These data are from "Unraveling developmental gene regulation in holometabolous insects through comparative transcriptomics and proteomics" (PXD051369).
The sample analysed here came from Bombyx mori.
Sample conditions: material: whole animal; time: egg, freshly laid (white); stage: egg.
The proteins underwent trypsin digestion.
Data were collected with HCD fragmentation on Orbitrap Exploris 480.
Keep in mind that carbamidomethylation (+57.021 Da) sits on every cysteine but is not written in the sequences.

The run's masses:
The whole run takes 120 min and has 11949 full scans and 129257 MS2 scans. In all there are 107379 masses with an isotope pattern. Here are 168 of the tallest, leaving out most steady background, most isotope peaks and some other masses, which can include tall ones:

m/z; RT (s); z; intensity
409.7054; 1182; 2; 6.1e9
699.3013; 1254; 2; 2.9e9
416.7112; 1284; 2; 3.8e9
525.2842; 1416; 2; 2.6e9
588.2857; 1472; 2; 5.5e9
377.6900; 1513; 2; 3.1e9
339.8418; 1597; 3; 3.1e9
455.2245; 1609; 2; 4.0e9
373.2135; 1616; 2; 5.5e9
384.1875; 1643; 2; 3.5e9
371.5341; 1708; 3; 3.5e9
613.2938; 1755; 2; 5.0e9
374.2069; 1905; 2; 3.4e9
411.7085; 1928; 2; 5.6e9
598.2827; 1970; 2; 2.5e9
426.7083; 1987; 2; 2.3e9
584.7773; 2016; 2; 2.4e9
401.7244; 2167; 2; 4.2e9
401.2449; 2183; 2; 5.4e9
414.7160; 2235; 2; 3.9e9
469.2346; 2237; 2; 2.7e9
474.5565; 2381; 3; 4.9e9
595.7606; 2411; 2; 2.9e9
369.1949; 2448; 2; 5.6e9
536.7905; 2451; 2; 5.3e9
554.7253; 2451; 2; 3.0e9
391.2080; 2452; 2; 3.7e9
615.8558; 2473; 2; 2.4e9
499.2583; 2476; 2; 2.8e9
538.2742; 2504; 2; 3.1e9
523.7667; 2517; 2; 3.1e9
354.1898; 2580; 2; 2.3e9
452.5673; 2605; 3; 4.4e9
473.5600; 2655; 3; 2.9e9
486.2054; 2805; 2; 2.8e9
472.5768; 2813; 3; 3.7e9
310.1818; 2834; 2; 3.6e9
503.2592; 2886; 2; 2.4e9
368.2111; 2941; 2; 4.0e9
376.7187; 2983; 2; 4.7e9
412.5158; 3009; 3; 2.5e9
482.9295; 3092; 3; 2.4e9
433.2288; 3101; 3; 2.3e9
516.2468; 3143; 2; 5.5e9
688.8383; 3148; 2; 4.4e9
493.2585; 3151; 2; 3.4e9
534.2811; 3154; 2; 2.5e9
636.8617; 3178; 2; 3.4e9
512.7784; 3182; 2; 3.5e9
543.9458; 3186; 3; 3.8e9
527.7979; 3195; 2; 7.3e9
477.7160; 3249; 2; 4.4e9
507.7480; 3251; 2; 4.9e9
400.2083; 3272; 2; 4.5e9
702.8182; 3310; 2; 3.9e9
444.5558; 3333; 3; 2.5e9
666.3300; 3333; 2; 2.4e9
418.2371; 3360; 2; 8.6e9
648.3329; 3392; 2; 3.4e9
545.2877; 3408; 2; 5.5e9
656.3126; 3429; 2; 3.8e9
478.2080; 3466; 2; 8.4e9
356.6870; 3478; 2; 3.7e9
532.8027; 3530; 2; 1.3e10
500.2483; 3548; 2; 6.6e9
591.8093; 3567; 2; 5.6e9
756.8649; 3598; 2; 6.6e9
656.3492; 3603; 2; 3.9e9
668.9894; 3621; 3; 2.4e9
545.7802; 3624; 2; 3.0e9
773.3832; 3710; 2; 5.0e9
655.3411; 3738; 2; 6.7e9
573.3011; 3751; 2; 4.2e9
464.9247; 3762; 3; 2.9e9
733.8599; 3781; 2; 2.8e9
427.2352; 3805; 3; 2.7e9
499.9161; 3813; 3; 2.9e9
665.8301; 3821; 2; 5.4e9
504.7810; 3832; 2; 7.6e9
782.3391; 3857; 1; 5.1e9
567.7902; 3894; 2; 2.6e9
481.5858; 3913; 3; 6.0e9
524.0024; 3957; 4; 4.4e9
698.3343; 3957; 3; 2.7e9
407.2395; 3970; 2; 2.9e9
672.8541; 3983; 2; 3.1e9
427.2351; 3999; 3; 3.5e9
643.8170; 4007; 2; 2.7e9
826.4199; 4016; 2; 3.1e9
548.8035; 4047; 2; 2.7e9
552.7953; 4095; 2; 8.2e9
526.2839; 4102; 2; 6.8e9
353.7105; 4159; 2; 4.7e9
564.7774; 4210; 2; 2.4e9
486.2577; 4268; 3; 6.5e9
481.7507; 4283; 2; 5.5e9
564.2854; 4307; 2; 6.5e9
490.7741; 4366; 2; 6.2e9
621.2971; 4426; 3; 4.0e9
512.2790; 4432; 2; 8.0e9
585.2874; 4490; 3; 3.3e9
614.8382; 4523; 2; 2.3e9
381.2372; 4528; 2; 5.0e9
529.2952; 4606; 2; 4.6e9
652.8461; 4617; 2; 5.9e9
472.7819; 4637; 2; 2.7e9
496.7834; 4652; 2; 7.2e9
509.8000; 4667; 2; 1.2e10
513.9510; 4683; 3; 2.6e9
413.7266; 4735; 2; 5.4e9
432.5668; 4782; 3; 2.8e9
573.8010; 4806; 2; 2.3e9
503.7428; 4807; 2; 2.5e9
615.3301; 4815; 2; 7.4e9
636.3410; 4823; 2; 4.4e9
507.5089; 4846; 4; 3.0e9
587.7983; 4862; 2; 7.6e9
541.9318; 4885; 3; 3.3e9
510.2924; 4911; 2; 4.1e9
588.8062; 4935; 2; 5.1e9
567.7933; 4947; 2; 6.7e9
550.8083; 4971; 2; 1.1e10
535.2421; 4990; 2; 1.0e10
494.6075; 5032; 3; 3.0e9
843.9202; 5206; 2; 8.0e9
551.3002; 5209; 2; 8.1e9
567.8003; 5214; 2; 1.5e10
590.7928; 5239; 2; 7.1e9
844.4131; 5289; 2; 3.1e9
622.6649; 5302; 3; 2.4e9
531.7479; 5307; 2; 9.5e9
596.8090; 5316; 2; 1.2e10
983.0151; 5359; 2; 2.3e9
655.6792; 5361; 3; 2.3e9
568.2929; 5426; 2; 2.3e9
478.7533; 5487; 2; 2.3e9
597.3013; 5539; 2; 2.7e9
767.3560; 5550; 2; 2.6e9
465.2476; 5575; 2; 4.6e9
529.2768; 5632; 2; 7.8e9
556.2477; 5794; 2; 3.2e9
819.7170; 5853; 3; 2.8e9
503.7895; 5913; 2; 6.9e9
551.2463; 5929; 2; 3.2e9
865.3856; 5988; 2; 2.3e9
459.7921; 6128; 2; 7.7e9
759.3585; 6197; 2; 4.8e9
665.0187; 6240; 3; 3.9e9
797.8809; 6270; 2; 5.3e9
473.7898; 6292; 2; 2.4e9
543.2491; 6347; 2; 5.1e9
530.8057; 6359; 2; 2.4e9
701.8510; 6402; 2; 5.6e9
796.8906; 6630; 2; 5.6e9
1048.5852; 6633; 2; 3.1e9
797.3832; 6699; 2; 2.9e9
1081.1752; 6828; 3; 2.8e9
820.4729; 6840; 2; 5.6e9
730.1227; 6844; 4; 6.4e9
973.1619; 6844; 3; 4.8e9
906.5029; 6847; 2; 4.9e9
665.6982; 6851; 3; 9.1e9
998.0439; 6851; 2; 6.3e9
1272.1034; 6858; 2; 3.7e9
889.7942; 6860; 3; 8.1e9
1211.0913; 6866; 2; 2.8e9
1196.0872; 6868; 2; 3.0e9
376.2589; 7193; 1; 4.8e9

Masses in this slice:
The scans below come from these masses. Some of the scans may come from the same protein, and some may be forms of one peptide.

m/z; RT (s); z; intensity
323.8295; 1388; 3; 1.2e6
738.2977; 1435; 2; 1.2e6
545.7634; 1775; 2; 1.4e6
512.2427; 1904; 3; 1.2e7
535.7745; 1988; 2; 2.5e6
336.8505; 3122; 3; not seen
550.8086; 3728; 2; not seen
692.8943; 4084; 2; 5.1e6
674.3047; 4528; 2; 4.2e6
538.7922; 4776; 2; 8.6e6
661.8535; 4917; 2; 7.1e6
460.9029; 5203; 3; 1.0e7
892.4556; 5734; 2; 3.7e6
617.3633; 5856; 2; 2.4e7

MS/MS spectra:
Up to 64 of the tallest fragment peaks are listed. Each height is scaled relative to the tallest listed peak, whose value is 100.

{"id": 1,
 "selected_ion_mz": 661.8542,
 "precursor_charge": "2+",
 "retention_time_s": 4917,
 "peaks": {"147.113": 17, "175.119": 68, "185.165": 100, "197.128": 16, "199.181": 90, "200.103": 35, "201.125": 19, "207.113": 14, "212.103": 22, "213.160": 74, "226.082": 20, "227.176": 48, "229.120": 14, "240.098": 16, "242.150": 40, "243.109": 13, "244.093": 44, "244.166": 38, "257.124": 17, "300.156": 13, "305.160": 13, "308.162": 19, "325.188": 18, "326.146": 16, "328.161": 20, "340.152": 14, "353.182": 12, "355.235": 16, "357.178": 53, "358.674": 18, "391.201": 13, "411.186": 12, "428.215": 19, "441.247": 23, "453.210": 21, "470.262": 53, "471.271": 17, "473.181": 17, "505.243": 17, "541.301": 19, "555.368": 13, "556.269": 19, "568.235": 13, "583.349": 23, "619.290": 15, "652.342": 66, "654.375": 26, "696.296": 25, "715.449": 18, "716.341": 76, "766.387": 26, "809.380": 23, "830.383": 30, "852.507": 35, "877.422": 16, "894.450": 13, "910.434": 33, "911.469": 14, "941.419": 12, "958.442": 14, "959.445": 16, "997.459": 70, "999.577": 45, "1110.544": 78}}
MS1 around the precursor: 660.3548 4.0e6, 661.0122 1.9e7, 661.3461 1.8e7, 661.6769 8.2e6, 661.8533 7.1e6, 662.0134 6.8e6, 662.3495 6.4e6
Annotated peaks: 175.119 [y1 +R], 453.210 [y3 +YD], 568.235 [y4 +D], 696.296 [y5 +Q], 809.380 [y6 +L], 910.434 [y7 +T], 997.459 [y8 +S], 1110.544 [y9 +L], 213.160 [b2 +LV], 185.165 [a2], 357.178 [internal LQD]
Best candidate: LVLSTLQDYDR, probability 99%
From: Cyclin-G-associated kinase (A0A8R2M6S3)
Likely co-fragmented peptide: ILQDIAQQLQNPNNM(ox)PK (3+, m/z 661.01): 147.113 [y1], 227.176 [b2], 244.166 [y2], 355.235 [b3], 391.201 [y3], 470.262 [b4], 505.243 [y4], 583.349 [b5], 619.290 [y5], 716.341 [y6], 830.383 [y7], 958.442 [y8]

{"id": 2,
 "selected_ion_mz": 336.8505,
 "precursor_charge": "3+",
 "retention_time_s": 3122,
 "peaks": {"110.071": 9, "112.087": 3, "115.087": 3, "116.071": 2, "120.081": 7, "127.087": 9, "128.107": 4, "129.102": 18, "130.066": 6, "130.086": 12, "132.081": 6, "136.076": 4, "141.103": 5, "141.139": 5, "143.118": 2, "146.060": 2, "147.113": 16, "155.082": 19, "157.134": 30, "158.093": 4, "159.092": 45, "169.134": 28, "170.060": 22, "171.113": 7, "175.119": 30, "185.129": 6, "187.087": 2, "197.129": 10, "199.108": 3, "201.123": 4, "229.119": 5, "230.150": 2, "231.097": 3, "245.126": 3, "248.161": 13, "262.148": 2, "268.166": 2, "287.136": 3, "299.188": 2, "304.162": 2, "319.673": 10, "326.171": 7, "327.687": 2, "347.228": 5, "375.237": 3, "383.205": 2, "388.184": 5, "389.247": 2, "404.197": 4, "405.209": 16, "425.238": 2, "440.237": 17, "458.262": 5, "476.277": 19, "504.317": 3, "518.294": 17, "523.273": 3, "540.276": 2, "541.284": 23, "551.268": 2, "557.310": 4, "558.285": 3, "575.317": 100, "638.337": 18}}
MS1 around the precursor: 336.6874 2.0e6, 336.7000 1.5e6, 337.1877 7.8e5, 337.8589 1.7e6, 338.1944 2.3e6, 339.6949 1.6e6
Annotated peaks: 175.119 [y1 +R], 440.237 [y4 +GAH], 541.284 [y5 +T], 638.337 [y6 +P], 319.673 [y6(2+)], 185.129 [b2 +AL], 158.093 [y1-NH3], 523.273 [y5-H2O], 404.197 [y7-NH3(2+)], 157.134 [a2], 110.071 [imm(H)], 112.087 [imm(R-NH3)], 159.092 [imm(W)]
Best candidate: ALWPTGAHR, probability 99%
From: Cyclin-G-associated kinase (A0A8R2M6S3)

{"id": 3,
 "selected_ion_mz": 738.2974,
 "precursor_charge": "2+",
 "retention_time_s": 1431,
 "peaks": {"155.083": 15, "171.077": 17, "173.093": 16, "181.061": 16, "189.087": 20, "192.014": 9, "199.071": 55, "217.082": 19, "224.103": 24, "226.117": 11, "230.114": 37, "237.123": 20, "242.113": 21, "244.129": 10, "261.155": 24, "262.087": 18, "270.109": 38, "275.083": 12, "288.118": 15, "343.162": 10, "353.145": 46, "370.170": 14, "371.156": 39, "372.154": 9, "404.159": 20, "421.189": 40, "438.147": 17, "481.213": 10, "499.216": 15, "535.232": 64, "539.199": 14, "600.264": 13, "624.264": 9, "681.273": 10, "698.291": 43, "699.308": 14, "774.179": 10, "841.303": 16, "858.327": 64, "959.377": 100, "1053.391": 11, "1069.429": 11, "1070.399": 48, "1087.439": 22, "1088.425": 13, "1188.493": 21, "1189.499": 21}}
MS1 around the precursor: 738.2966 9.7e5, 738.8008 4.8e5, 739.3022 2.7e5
Annotated peaks: 261.155 [y2 +NK], 421.189 [y3 +C], 535.232 [y4 +N], 698.291 [y5 +Y], 858.327 [y6 +C], 959.377 [y7 +T], 1087.439 [y8 +Q], 1188.493 [y9 +T], 217.082 [b2 +ES], 288.118 [b3 +A], 244.129 [y2-NH3], 404.159 [y3-NH3], 681.273 [y5-NH3], 841.303 [y6-NH3], 1069.429 [y8-H2O], 1070.399 [y8-NH3], 199.071 [b2-H2O], 270.109 [b3-H2O], 371.156 [b4-H2O], 499.216 [b5-H2O], 600.264 [b6-H2O], 189.087 [a2], 155.083 [internal AT-H2O], 173.093 [internal AT], 230.114 [internal TQ], 262.087 [internal TC], 275.083 [internal NC], 438.147 [internal CYN], 1189.499 [y9+i]
Best candidate: ESATQTCYNCNK, probability 99%
From: CCHC-type domain-containing protein (692655, A0A8R2G7H9)

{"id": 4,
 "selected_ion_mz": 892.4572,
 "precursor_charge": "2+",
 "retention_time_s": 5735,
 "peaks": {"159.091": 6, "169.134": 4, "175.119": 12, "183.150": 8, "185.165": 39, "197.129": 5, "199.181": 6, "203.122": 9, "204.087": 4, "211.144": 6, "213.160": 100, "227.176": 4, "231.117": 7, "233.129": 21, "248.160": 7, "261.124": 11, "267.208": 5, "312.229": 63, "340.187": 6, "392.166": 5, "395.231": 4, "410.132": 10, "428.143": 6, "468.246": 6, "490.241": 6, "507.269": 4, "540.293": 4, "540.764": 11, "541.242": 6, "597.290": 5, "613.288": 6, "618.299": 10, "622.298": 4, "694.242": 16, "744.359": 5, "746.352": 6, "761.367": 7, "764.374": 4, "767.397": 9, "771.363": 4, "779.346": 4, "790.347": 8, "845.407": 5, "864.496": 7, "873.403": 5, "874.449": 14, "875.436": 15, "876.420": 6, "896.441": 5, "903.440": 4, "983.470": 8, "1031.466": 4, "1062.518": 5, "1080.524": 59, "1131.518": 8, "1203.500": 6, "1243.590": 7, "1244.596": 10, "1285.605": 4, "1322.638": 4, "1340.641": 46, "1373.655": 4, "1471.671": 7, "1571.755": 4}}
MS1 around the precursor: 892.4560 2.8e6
Annotated peaks: 468.246 [y4], 597.290 [y5 +E], 767.397 [y7 +GL], 896.441 [y8 +E], 983.470 [y9 +S], 1080.524 [y10 +P], 540.764 [y10(2+)], 1243.590 [y11 +Y], 622.298 [y11(2+)], 1340.641 [y12 +P], 1471.671 [y13 +M], 213.160 [b2 +VI], 312.229 [b3 +V], 1062.518 [y10-H2O], 613.288 [y11-H2O(2+)], 1322.638 [y12-H2O], 185.165 [a2], 203.122 [internal VM-CO], 231.117 [internal VM], 233.129 [internal PY-CO], 261.124 [internal PY], 392.166 [internal MPY], 1244.596 [y11+i]
Best candidate: VIVMPYPSEGLESAYK with an M+1 precursor, probability 99%
From: Cyclin-G-associated kinase (A0A8R2M6S3)

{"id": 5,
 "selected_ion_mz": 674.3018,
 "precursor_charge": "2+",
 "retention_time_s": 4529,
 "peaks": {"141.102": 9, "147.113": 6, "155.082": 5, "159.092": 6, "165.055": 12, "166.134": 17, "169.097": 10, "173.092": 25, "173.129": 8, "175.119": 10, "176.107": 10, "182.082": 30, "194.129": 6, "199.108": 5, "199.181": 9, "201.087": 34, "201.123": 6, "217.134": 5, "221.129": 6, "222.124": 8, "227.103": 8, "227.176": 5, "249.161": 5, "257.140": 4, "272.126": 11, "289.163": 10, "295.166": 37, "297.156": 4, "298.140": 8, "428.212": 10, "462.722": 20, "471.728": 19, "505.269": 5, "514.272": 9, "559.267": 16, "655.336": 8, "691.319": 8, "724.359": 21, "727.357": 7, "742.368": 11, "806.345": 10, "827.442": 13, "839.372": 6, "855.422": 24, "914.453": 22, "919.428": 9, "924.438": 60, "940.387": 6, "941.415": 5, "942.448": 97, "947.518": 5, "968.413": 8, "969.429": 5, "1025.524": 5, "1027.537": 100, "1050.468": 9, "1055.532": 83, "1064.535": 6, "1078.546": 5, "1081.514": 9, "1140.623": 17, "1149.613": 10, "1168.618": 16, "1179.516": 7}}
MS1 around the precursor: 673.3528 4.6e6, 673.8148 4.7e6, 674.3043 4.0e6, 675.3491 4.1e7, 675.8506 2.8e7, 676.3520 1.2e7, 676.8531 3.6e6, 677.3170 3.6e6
Annotated peaks: 175.119 [y1 +R], 289.163 [y2 +N], 691.319 [y5 +TWD], 806.345 [y6 +D], 919.428 [y7 +L], 1050.468 [y8 +M], 1179.516 [y9 +E], 169.097 [b2 +AP], 298.140 [b3 +E], 141.102 [a2], 159.092 [imm(W)]
Best candidate: APEMLDTWDNR, probability 90%
From: Cyclin-G-associated kinase (A0A8R2M6S3)

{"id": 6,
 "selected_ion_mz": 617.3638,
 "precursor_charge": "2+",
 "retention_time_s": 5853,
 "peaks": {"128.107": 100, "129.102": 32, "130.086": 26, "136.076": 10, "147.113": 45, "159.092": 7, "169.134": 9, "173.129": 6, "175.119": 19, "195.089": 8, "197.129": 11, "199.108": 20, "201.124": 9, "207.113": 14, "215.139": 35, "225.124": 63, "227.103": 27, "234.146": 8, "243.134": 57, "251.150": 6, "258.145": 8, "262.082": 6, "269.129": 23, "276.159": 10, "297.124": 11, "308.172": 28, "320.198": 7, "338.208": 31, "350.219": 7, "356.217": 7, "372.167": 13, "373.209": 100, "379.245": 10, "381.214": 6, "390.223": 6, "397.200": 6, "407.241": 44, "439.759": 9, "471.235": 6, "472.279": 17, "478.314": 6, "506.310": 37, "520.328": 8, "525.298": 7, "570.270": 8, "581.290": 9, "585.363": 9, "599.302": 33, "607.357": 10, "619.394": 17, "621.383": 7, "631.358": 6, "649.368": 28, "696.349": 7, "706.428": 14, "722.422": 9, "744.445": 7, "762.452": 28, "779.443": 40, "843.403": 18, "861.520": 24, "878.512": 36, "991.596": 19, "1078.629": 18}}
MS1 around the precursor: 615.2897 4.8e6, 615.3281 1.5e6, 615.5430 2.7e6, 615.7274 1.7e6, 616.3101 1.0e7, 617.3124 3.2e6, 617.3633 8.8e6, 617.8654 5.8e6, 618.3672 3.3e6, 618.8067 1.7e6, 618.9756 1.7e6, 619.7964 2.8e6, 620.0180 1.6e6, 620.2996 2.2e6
Annotated peaks: 147.113 [y1 +K], 779.443 [y7], 390.223 [y7(2+)], 878.512 [y8 +V], 439.759 [y8(2+)], 991.596 [y9 +L], 243.134 [b2 +LE], 356.217 [b3 +L], 129.102 [y1-H2O], 130.086 [y1-NH3], 225.124 [b2-H2O], 338.208 [b3-H2O], 215.139 [a2], 585.363 [parent-CH4SO(2+)], 258.145 [internal VSA]
Best candidate: LELVSAAKKM(ox)K, probability 65%; alternatively another sequence or form, probability 35%
From: Trafficking protein particle complex subunit 10 (A0A8R2C8N8), if the peptide is right

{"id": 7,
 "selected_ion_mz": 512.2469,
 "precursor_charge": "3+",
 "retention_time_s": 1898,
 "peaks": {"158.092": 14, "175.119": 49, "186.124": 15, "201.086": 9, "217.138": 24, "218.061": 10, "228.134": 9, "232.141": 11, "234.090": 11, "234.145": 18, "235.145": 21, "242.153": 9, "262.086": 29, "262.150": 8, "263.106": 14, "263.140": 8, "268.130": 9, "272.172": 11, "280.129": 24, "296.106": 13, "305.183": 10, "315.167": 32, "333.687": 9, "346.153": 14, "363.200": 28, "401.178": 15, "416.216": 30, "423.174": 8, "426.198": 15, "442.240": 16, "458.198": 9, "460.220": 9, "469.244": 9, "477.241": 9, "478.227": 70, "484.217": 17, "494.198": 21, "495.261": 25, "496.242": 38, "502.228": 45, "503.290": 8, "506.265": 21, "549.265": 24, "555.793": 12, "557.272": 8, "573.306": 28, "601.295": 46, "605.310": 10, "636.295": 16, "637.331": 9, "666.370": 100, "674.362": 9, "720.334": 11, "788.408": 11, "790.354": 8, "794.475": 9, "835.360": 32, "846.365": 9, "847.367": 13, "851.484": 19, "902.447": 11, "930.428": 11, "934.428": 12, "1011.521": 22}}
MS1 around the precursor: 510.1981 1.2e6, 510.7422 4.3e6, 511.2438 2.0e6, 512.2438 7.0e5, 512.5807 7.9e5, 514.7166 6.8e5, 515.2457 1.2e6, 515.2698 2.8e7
Annotated peaks: 175.119 [y1 +R], 262.150 [y2 +S], 666.370 [y6], 333.687 [y6(2+)], 794.475 [y7 +K], 851.484 [y8 +G], 1011.521 [y9 +C], 506.265 [y9(2+)], 555.793 [y10(2+) +V], 637.331 [y11(2+) +Y], 262.086 [b2 +TC], 158.092 [y1-NH3], 495.261 [y4-NH3], 234.090 [a2], 346.153 [internal CGK], 423.174 [internal CYV]
Best candidate: TCYVCGKPGHISR, probability 99%
From: CCHC-type domain-containing protein (692655, A0A8R2G7H9)
Likely co-fragmented peptide: RDETVVDDYHGTK (3+, m/z 512.24): 305.183 [y3], 401.178 [b3], 442.240 [y4], 502.228 [b4], 601.295 [b5], 605.310 [y5], 720.334 [y6], 835.360 [y7], 934.428 [y8]

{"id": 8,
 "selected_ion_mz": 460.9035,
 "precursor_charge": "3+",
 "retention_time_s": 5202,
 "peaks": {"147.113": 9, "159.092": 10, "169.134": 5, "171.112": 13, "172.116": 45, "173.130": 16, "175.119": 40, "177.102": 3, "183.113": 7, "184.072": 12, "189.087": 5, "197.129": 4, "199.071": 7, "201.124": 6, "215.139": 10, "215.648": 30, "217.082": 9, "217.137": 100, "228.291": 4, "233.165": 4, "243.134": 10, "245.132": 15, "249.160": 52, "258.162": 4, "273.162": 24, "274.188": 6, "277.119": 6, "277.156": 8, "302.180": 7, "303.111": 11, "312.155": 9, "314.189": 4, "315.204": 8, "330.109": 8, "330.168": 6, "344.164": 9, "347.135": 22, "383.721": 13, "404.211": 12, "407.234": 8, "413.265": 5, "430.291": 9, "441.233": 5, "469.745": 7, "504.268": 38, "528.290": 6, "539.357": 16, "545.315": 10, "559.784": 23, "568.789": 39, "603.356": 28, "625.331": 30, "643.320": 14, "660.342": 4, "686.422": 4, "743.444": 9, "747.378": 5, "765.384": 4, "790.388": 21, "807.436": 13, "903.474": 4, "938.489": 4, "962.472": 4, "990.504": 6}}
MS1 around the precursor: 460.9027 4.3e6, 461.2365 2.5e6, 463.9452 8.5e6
Annotated peaks: 175.119 [y1 +R], 430.291 [y3 +VR], 215.648 [y3(2+)], 545.315 [y4 +D], 273.162 [y4(2+)], 660.342 [y5 +D], 404.211 [y6(2+) +F], 504.268 [y8(2+) +SL], 568.789 [y9(2+) +E], 625.331 [y10(2+) +L], 245.132 [b2 +ML], 413.265 [y3-NH3], 528.290 [y4-NH3], 643.320 [y5-NH3], 790.388 [y6-NH3], 903.474 [y7-NH3], 990.504 [y8-NH3], 559.784 [y9-H2O(2+)], 217.137 [a2], 173.130 [internal SL-CO], 183.113 [internal SL-H2O], 189.087 [internal ES-CO], 199.071 [internal ES-H2O], 201.124 [internal SL], 215.139 [internal LE-CO], 217.082 [internal ES], 243.134 [internal LE], 312.155 [internal LES-H2O], 330.168 [internal LES]
Best candidate: MLESLFDDVRR, probability 99%
From: Signal peptidase complex catalytic subunit SEC11 (692977, Q2F5L1)

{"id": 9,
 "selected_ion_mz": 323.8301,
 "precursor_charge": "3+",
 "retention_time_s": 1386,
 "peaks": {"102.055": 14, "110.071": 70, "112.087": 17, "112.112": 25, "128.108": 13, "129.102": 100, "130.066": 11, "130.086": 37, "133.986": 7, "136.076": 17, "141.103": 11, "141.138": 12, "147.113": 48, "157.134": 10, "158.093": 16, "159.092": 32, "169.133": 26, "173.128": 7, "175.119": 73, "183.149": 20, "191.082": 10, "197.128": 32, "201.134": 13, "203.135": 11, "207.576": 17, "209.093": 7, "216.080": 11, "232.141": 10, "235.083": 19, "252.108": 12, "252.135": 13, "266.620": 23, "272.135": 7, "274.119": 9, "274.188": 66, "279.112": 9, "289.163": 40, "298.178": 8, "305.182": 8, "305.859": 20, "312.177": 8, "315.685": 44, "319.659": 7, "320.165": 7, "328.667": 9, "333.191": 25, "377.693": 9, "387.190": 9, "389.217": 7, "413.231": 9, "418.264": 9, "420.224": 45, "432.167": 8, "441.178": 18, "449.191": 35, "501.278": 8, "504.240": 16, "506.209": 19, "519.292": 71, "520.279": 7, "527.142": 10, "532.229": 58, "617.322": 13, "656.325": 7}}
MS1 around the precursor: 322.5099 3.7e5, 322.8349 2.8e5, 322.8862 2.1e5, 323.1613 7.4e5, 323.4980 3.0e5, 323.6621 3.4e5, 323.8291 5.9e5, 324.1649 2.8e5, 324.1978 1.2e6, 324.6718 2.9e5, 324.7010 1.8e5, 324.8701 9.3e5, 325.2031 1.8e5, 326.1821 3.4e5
Annotated peaks: 175.119 [y1 +R], 274.188 [y2 +V], 389.217 [y3 +D], 504.240 [y4 +D], 617.322 [y5 +I], 377.693 [y6(2+) +H], 252.135 [y6(3+)], 158.093 [y1-NH3], 110.071 [imm(H)], 112.087 [imm(R-NH3)]
Best candidate: TNHIDDVR, probability 99%
From: Cyclin-G-associated kinase (A0A8R2M6S3)

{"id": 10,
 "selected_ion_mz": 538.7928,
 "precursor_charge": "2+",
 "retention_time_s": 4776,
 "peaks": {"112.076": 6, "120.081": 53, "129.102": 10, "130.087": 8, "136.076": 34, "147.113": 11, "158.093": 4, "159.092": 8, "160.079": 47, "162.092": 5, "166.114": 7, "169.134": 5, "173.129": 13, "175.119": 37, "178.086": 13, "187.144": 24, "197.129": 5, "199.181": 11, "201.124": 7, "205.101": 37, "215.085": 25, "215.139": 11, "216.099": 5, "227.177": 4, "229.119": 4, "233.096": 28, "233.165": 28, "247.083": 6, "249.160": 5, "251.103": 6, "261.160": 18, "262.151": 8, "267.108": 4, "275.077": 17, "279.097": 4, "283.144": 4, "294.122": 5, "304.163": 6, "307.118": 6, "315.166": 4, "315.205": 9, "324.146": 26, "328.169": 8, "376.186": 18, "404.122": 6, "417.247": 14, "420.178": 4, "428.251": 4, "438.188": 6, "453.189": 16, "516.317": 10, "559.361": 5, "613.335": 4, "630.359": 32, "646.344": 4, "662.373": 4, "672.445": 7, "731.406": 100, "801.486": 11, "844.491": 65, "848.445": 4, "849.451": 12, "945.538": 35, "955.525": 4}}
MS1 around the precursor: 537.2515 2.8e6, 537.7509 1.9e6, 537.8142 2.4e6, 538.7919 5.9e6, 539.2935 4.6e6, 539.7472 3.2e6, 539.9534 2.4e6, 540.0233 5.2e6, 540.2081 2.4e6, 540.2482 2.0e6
Annotated peaks: 175.119 [y1 +R], 304.163 [y2 +E], 417.247 [y3 +L], 516.317 [y4 +V], 630.359 [y5 +N], 731.406 [y6 +T], 844.491 [y7 +I], 945.538 [y8 +T], 233.096 [b2 +MT], 158.093 [y1-NH3], 613.335 [y5-NH3], 215.085 [b2-H2O], 328.169 [b3-H2O], 205.101 [a2], 187.144 [internal TI-CO], 197.129 [internal TI-H2O], 215.139 [internal TI], 216.099 [internal TN], 315.166 [internal TNV], 428.251 [internal ITNV]
Best candidate: MTITNVLER, probability 99%
From: Cyclin-G-associated kinase (A0A8R2M6S3)

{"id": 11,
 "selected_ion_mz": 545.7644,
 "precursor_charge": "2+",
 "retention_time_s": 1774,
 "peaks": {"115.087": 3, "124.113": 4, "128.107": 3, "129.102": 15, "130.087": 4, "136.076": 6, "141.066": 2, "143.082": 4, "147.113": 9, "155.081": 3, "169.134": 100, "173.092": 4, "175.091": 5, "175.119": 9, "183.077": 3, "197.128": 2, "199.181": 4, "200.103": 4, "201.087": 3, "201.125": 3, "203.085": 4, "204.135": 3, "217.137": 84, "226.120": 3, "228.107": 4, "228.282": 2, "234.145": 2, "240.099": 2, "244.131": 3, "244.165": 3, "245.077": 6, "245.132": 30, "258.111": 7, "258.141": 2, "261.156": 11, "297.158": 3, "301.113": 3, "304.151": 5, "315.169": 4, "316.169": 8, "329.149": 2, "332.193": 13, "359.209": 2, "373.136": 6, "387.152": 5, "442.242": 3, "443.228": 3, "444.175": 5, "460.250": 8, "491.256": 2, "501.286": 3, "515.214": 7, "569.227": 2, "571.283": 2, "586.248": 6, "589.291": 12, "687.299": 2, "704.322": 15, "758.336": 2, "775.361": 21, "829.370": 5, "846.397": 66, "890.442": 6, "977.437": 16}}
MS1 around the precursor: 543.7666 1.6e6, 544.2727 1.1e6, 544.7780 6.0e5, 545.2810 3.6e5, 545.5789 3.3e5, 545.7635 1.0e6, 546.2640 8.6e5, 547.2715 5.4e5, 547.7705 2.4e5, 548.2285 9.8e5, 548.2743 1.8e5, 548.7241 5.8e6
Annotated peaks: 147.113 [y1 +K], 261.156 [y2 +N], 332.193 [y3 +A], 460.250 [y4 +Q], 589.291 [y5 +E], 704.322 [y6 +D], 775.361 [y7 +A], 846.397 [y8 +A], 977.437 [y9 +M], 245.132 [b2 +LM], 316.169 [b3 +A], 129.102 [y1-H2O], 130.087 [y1-NH3], 244.131 [y2-NH3], 315.169 [y3-NH3], 442.242 [y4-H2O], 443.228 [y4-NH3], 571.283 [y5-H2O], 687.299 [y6-NH3], 758.336 [y7-NH3], 829.370 [y8-NH3], 217.137 [a2], 115.087 [internal AA-CO], 143.082 [internal AA], 175.091 [internal MA-CO], 200.103 [internal QA], 203.085 [internal MA], 240.099 [internal EQ-H2O], 245.077 [internal DE], 258.111 [internal EQ], 373.136 [internal DEQ], 387.152 [internal AADE], 444.175 [internal ADEQ]
Best candidate: LMAADEQANK, probability 99%
From: Cyclin-G-associated kinase (A0A8R2M6S3)

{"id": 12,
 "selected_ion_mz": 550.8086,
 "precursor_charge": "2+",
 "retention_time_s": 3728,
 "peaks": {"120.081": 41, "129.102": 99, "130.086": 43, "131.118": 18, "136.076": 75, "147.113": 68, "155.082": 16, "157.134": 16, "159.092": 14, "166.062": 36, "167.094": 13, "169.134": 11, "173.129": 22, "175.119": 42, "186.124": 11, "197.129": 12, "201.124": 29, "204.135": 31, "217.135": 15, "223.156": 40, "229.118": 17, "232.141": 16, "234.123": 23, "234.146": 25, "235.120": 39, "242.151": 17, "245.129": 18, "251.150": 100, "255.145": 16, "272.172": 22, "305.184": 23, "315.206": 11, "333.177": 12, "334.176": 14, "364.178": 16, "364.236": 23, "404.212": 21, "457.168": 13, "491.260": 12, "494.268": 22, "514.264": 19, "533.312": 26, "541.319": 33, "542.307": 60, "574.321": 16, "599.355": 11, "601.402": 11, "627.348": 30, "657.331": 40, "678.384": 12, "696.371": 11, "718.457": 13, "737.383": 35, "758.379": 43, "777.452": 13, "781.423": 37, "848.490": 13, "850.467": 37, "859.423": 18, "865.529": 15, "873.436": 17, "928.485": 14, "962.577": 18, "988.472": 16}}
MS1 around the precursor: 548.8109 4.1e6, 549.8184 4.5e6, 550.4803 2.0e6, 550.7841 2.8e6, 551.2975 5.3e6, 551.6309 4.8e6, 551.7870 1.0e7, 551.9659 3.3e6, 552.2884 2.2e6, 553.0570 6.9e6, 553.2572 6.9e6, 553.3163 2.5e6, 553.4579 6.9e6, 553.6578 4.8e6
Annotated peaks: 147.113 [y1 +K], 204.135 [y2 +G], 333.177 [y3 +E], 404.212 [y4 +A], 574.321 [y6 +GI], 737.383 [y7 +Y], 850.467 [y8 +L], 494.268 [y9(2+) +H], 251.150 [b2 +LH], 364.236 [b3 +L], 129.102 [y1-H2O], 130.086 [y1-NH3], 223.156 [a2], 242.151 [internal GIA], 334.176 [internal LYG], 136.076 [imm(Y)]
Best candidate: LHLYGIAEGK, probability 99%
From: Cyclin-G-associated kinase (A0A8R2M6S3)
Likely co-fragmented peptide: KGAQEIPGLTDGNVPR (3+, m/z 551.30): 175.119 [y1], 186.124 [b2], 272.172 [y2], 514.264 [b5], 542.307 [y5], 627.348 [b6], 657.331 [y6], 758.379 [y7], 781.423 [b8], 928.485 [y9]

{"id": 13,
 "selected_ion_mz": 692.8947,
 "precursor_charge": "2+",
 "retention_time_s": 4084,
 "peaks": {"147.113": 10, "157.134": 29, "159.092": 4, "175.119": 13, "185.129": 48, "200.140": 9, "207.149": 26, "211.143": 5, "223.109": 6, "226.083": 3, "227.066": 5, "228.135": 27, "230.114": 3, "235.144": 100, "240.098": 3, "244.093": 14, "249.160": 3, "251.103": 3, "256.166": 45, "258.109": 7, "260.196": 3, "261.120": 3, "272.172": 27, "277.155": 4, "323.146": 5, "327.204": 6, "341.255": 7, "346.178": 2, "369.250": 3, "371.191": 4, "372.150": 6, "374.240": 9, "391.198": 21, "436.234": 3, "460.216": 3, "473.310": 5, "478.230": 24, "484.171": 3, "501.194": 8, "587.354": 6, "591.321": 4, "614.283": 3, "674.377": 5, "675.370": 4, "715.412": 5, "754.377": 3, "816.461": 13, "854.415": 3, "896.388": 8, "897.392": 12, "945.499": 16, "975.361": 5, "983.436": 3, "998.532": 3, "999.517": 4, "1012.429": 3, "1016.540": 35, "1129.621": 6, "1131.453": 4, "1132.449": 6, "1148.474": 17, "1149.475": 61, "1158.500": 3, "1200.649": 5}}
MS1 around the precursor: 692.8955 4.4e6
Annotated peaks: 147.113 [y1 +K], 260.196 [y2 +L], 374.240 [y3 +N], 473.310 [y4 +V], 587.354 [y5 +N], 715.412 [y6 +Q], 816.461 [y7 +T], 945.499 [y8 +E], 1016.540 [y9 +A], 1129.621 [y10 +I], 1200.649 [y11 +A], 185.129 [b2 +LA], 256.166 [b3 +A], 369.250 [b4 +I], 998.532 [y9-H2O], 999.517 [y9-NH3], 157.134 [a2], 341.255 [a4], 327.204 [internal VNL]
Best candidate: LAAIAETQNVNLK, probability 99%
From: Cyclin-G-associated kinase (A0A8R2M6S3)

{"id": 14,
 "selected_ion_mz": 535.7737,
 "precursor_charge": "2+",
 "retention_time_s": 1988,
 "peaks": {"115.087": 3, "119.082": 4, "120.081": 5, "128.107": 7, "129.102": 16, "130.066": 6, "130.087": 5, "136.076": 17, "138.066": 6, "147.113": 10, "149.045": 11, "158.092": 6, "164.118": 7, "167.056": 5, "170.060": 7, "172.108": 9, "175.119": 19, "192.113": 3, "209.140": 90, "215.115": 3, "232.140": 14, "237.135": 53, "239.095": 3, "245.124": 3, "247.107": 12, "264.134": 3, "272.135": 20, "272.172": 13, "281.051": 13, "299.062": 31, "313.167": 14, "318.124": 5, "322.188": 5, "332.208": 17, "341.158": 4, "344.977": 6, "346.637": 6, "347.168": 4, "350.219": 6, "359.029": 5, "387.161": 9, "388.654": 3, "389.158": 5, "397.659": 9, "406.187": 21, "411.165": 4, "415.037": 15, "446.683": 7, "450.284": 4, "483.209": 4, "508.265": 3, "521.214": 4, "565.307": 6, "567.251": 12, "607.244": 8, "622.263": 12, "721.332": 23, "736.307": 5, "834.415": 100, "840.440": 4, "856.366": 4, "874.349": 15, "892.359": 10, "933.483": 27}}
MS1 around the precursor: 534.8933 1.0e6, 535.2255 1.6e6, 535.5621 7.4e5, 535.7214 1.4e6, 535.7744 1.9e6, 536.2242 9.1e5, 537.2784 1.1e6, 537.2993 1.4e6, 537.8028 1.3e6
Annotated peaks: 175.119 [y1 +R], 406.187 [y3 +AC], 521.214 [y4 +D], 622.263 [y5 +T], 721.332 [y6 +V], 834.415 [y7 +L], 933.483 [y8 +V], 237.135 [b2 +HV], 350.219 [b3 +L], 158.092 [y1-NH3], 318.124 [y2-NH3], 389.158 [y3-NH3], 332.208 [b3-H2O], 209.140 [a2]
Best candidate: HVLVTDACR, probability 99%
From: Cyclin-G-associated kinase (A0A8R2M6S3)

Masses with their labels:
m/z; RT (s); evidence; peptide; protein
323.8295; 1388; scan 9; TNHIDDVR; Cyclin-G-associated kinase (A0A8R2M6S3)
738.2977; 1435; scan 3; ESATQTCYNCNK; CCHC-type domain-containing protein (A0A8R2G7H9)
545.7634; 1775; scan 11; LMAADEQANK; Cyclin-G-associated kinase (A0A8R2M6S3)
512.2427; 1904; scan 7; TCYVCGKPGHISR; CCHC-type domain-containing protein (A0A8R2G7H9)
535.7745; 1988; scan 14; HVLVTDACR; Cyclin-G-associated kinase (A0A8R2M6S3)
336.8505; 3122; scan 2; ALWPTGAHR; Cyclin-G-associated kinase (A0A8R2M6S3)
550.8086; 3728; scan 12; LHLYGIAEGK; Cyclin-G-associated kinase (A0A8R2M6S3)
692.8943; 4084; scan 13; LAAIAETQNVNLK; Cyclin-G-associated kinase (A0A8R2M6S3)
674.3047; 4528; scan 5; APEMLDTWDNR; Cyclin-G-associated kinase (A0A8R2M6S3)
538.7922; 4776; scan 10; MTITNVLER; Cyclin-G-associated kinase (A0A8R2M6S3)
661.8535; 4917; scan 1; LVLSTLQDYDR; Cyclin-G-associated kinase (A0A8R2M6S3)
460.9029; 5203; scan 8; MLESLFDDVRR; Signal peptidase complex catalytic subunit SEC11 (Q2F5L1)
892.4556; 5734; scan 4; VIVMPYPSEGLESAYK with an M+1 precursor; Cyclin-G-associated kinase (A0A8R2M6S3)
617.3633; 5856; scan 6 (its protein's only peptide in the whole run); LELVSAAKKM(ox)K (uncertain); Trafficking protein particle complex subunit 10 (A0A8R2C8N8), if the peptide is right (rests on one peptide)

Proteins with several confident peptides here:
- Scans 1, 2, 4, 5, 9, 10, 11, 12, 13 and 14: 10 peptides of Cyclin-G-associated kinase (A0A8R2M6S3). These scans cover residues 67-76, 223-233, 299-320, 432-455, 483-500 and 629-649 of its 1167 residues.
- Scans 3 and 7: 2 peptides of CCHC-type domain-containing protein (692655, A0A8R2G7H9). These scans cover residues 109-120 and 134-146 of its 153 residues.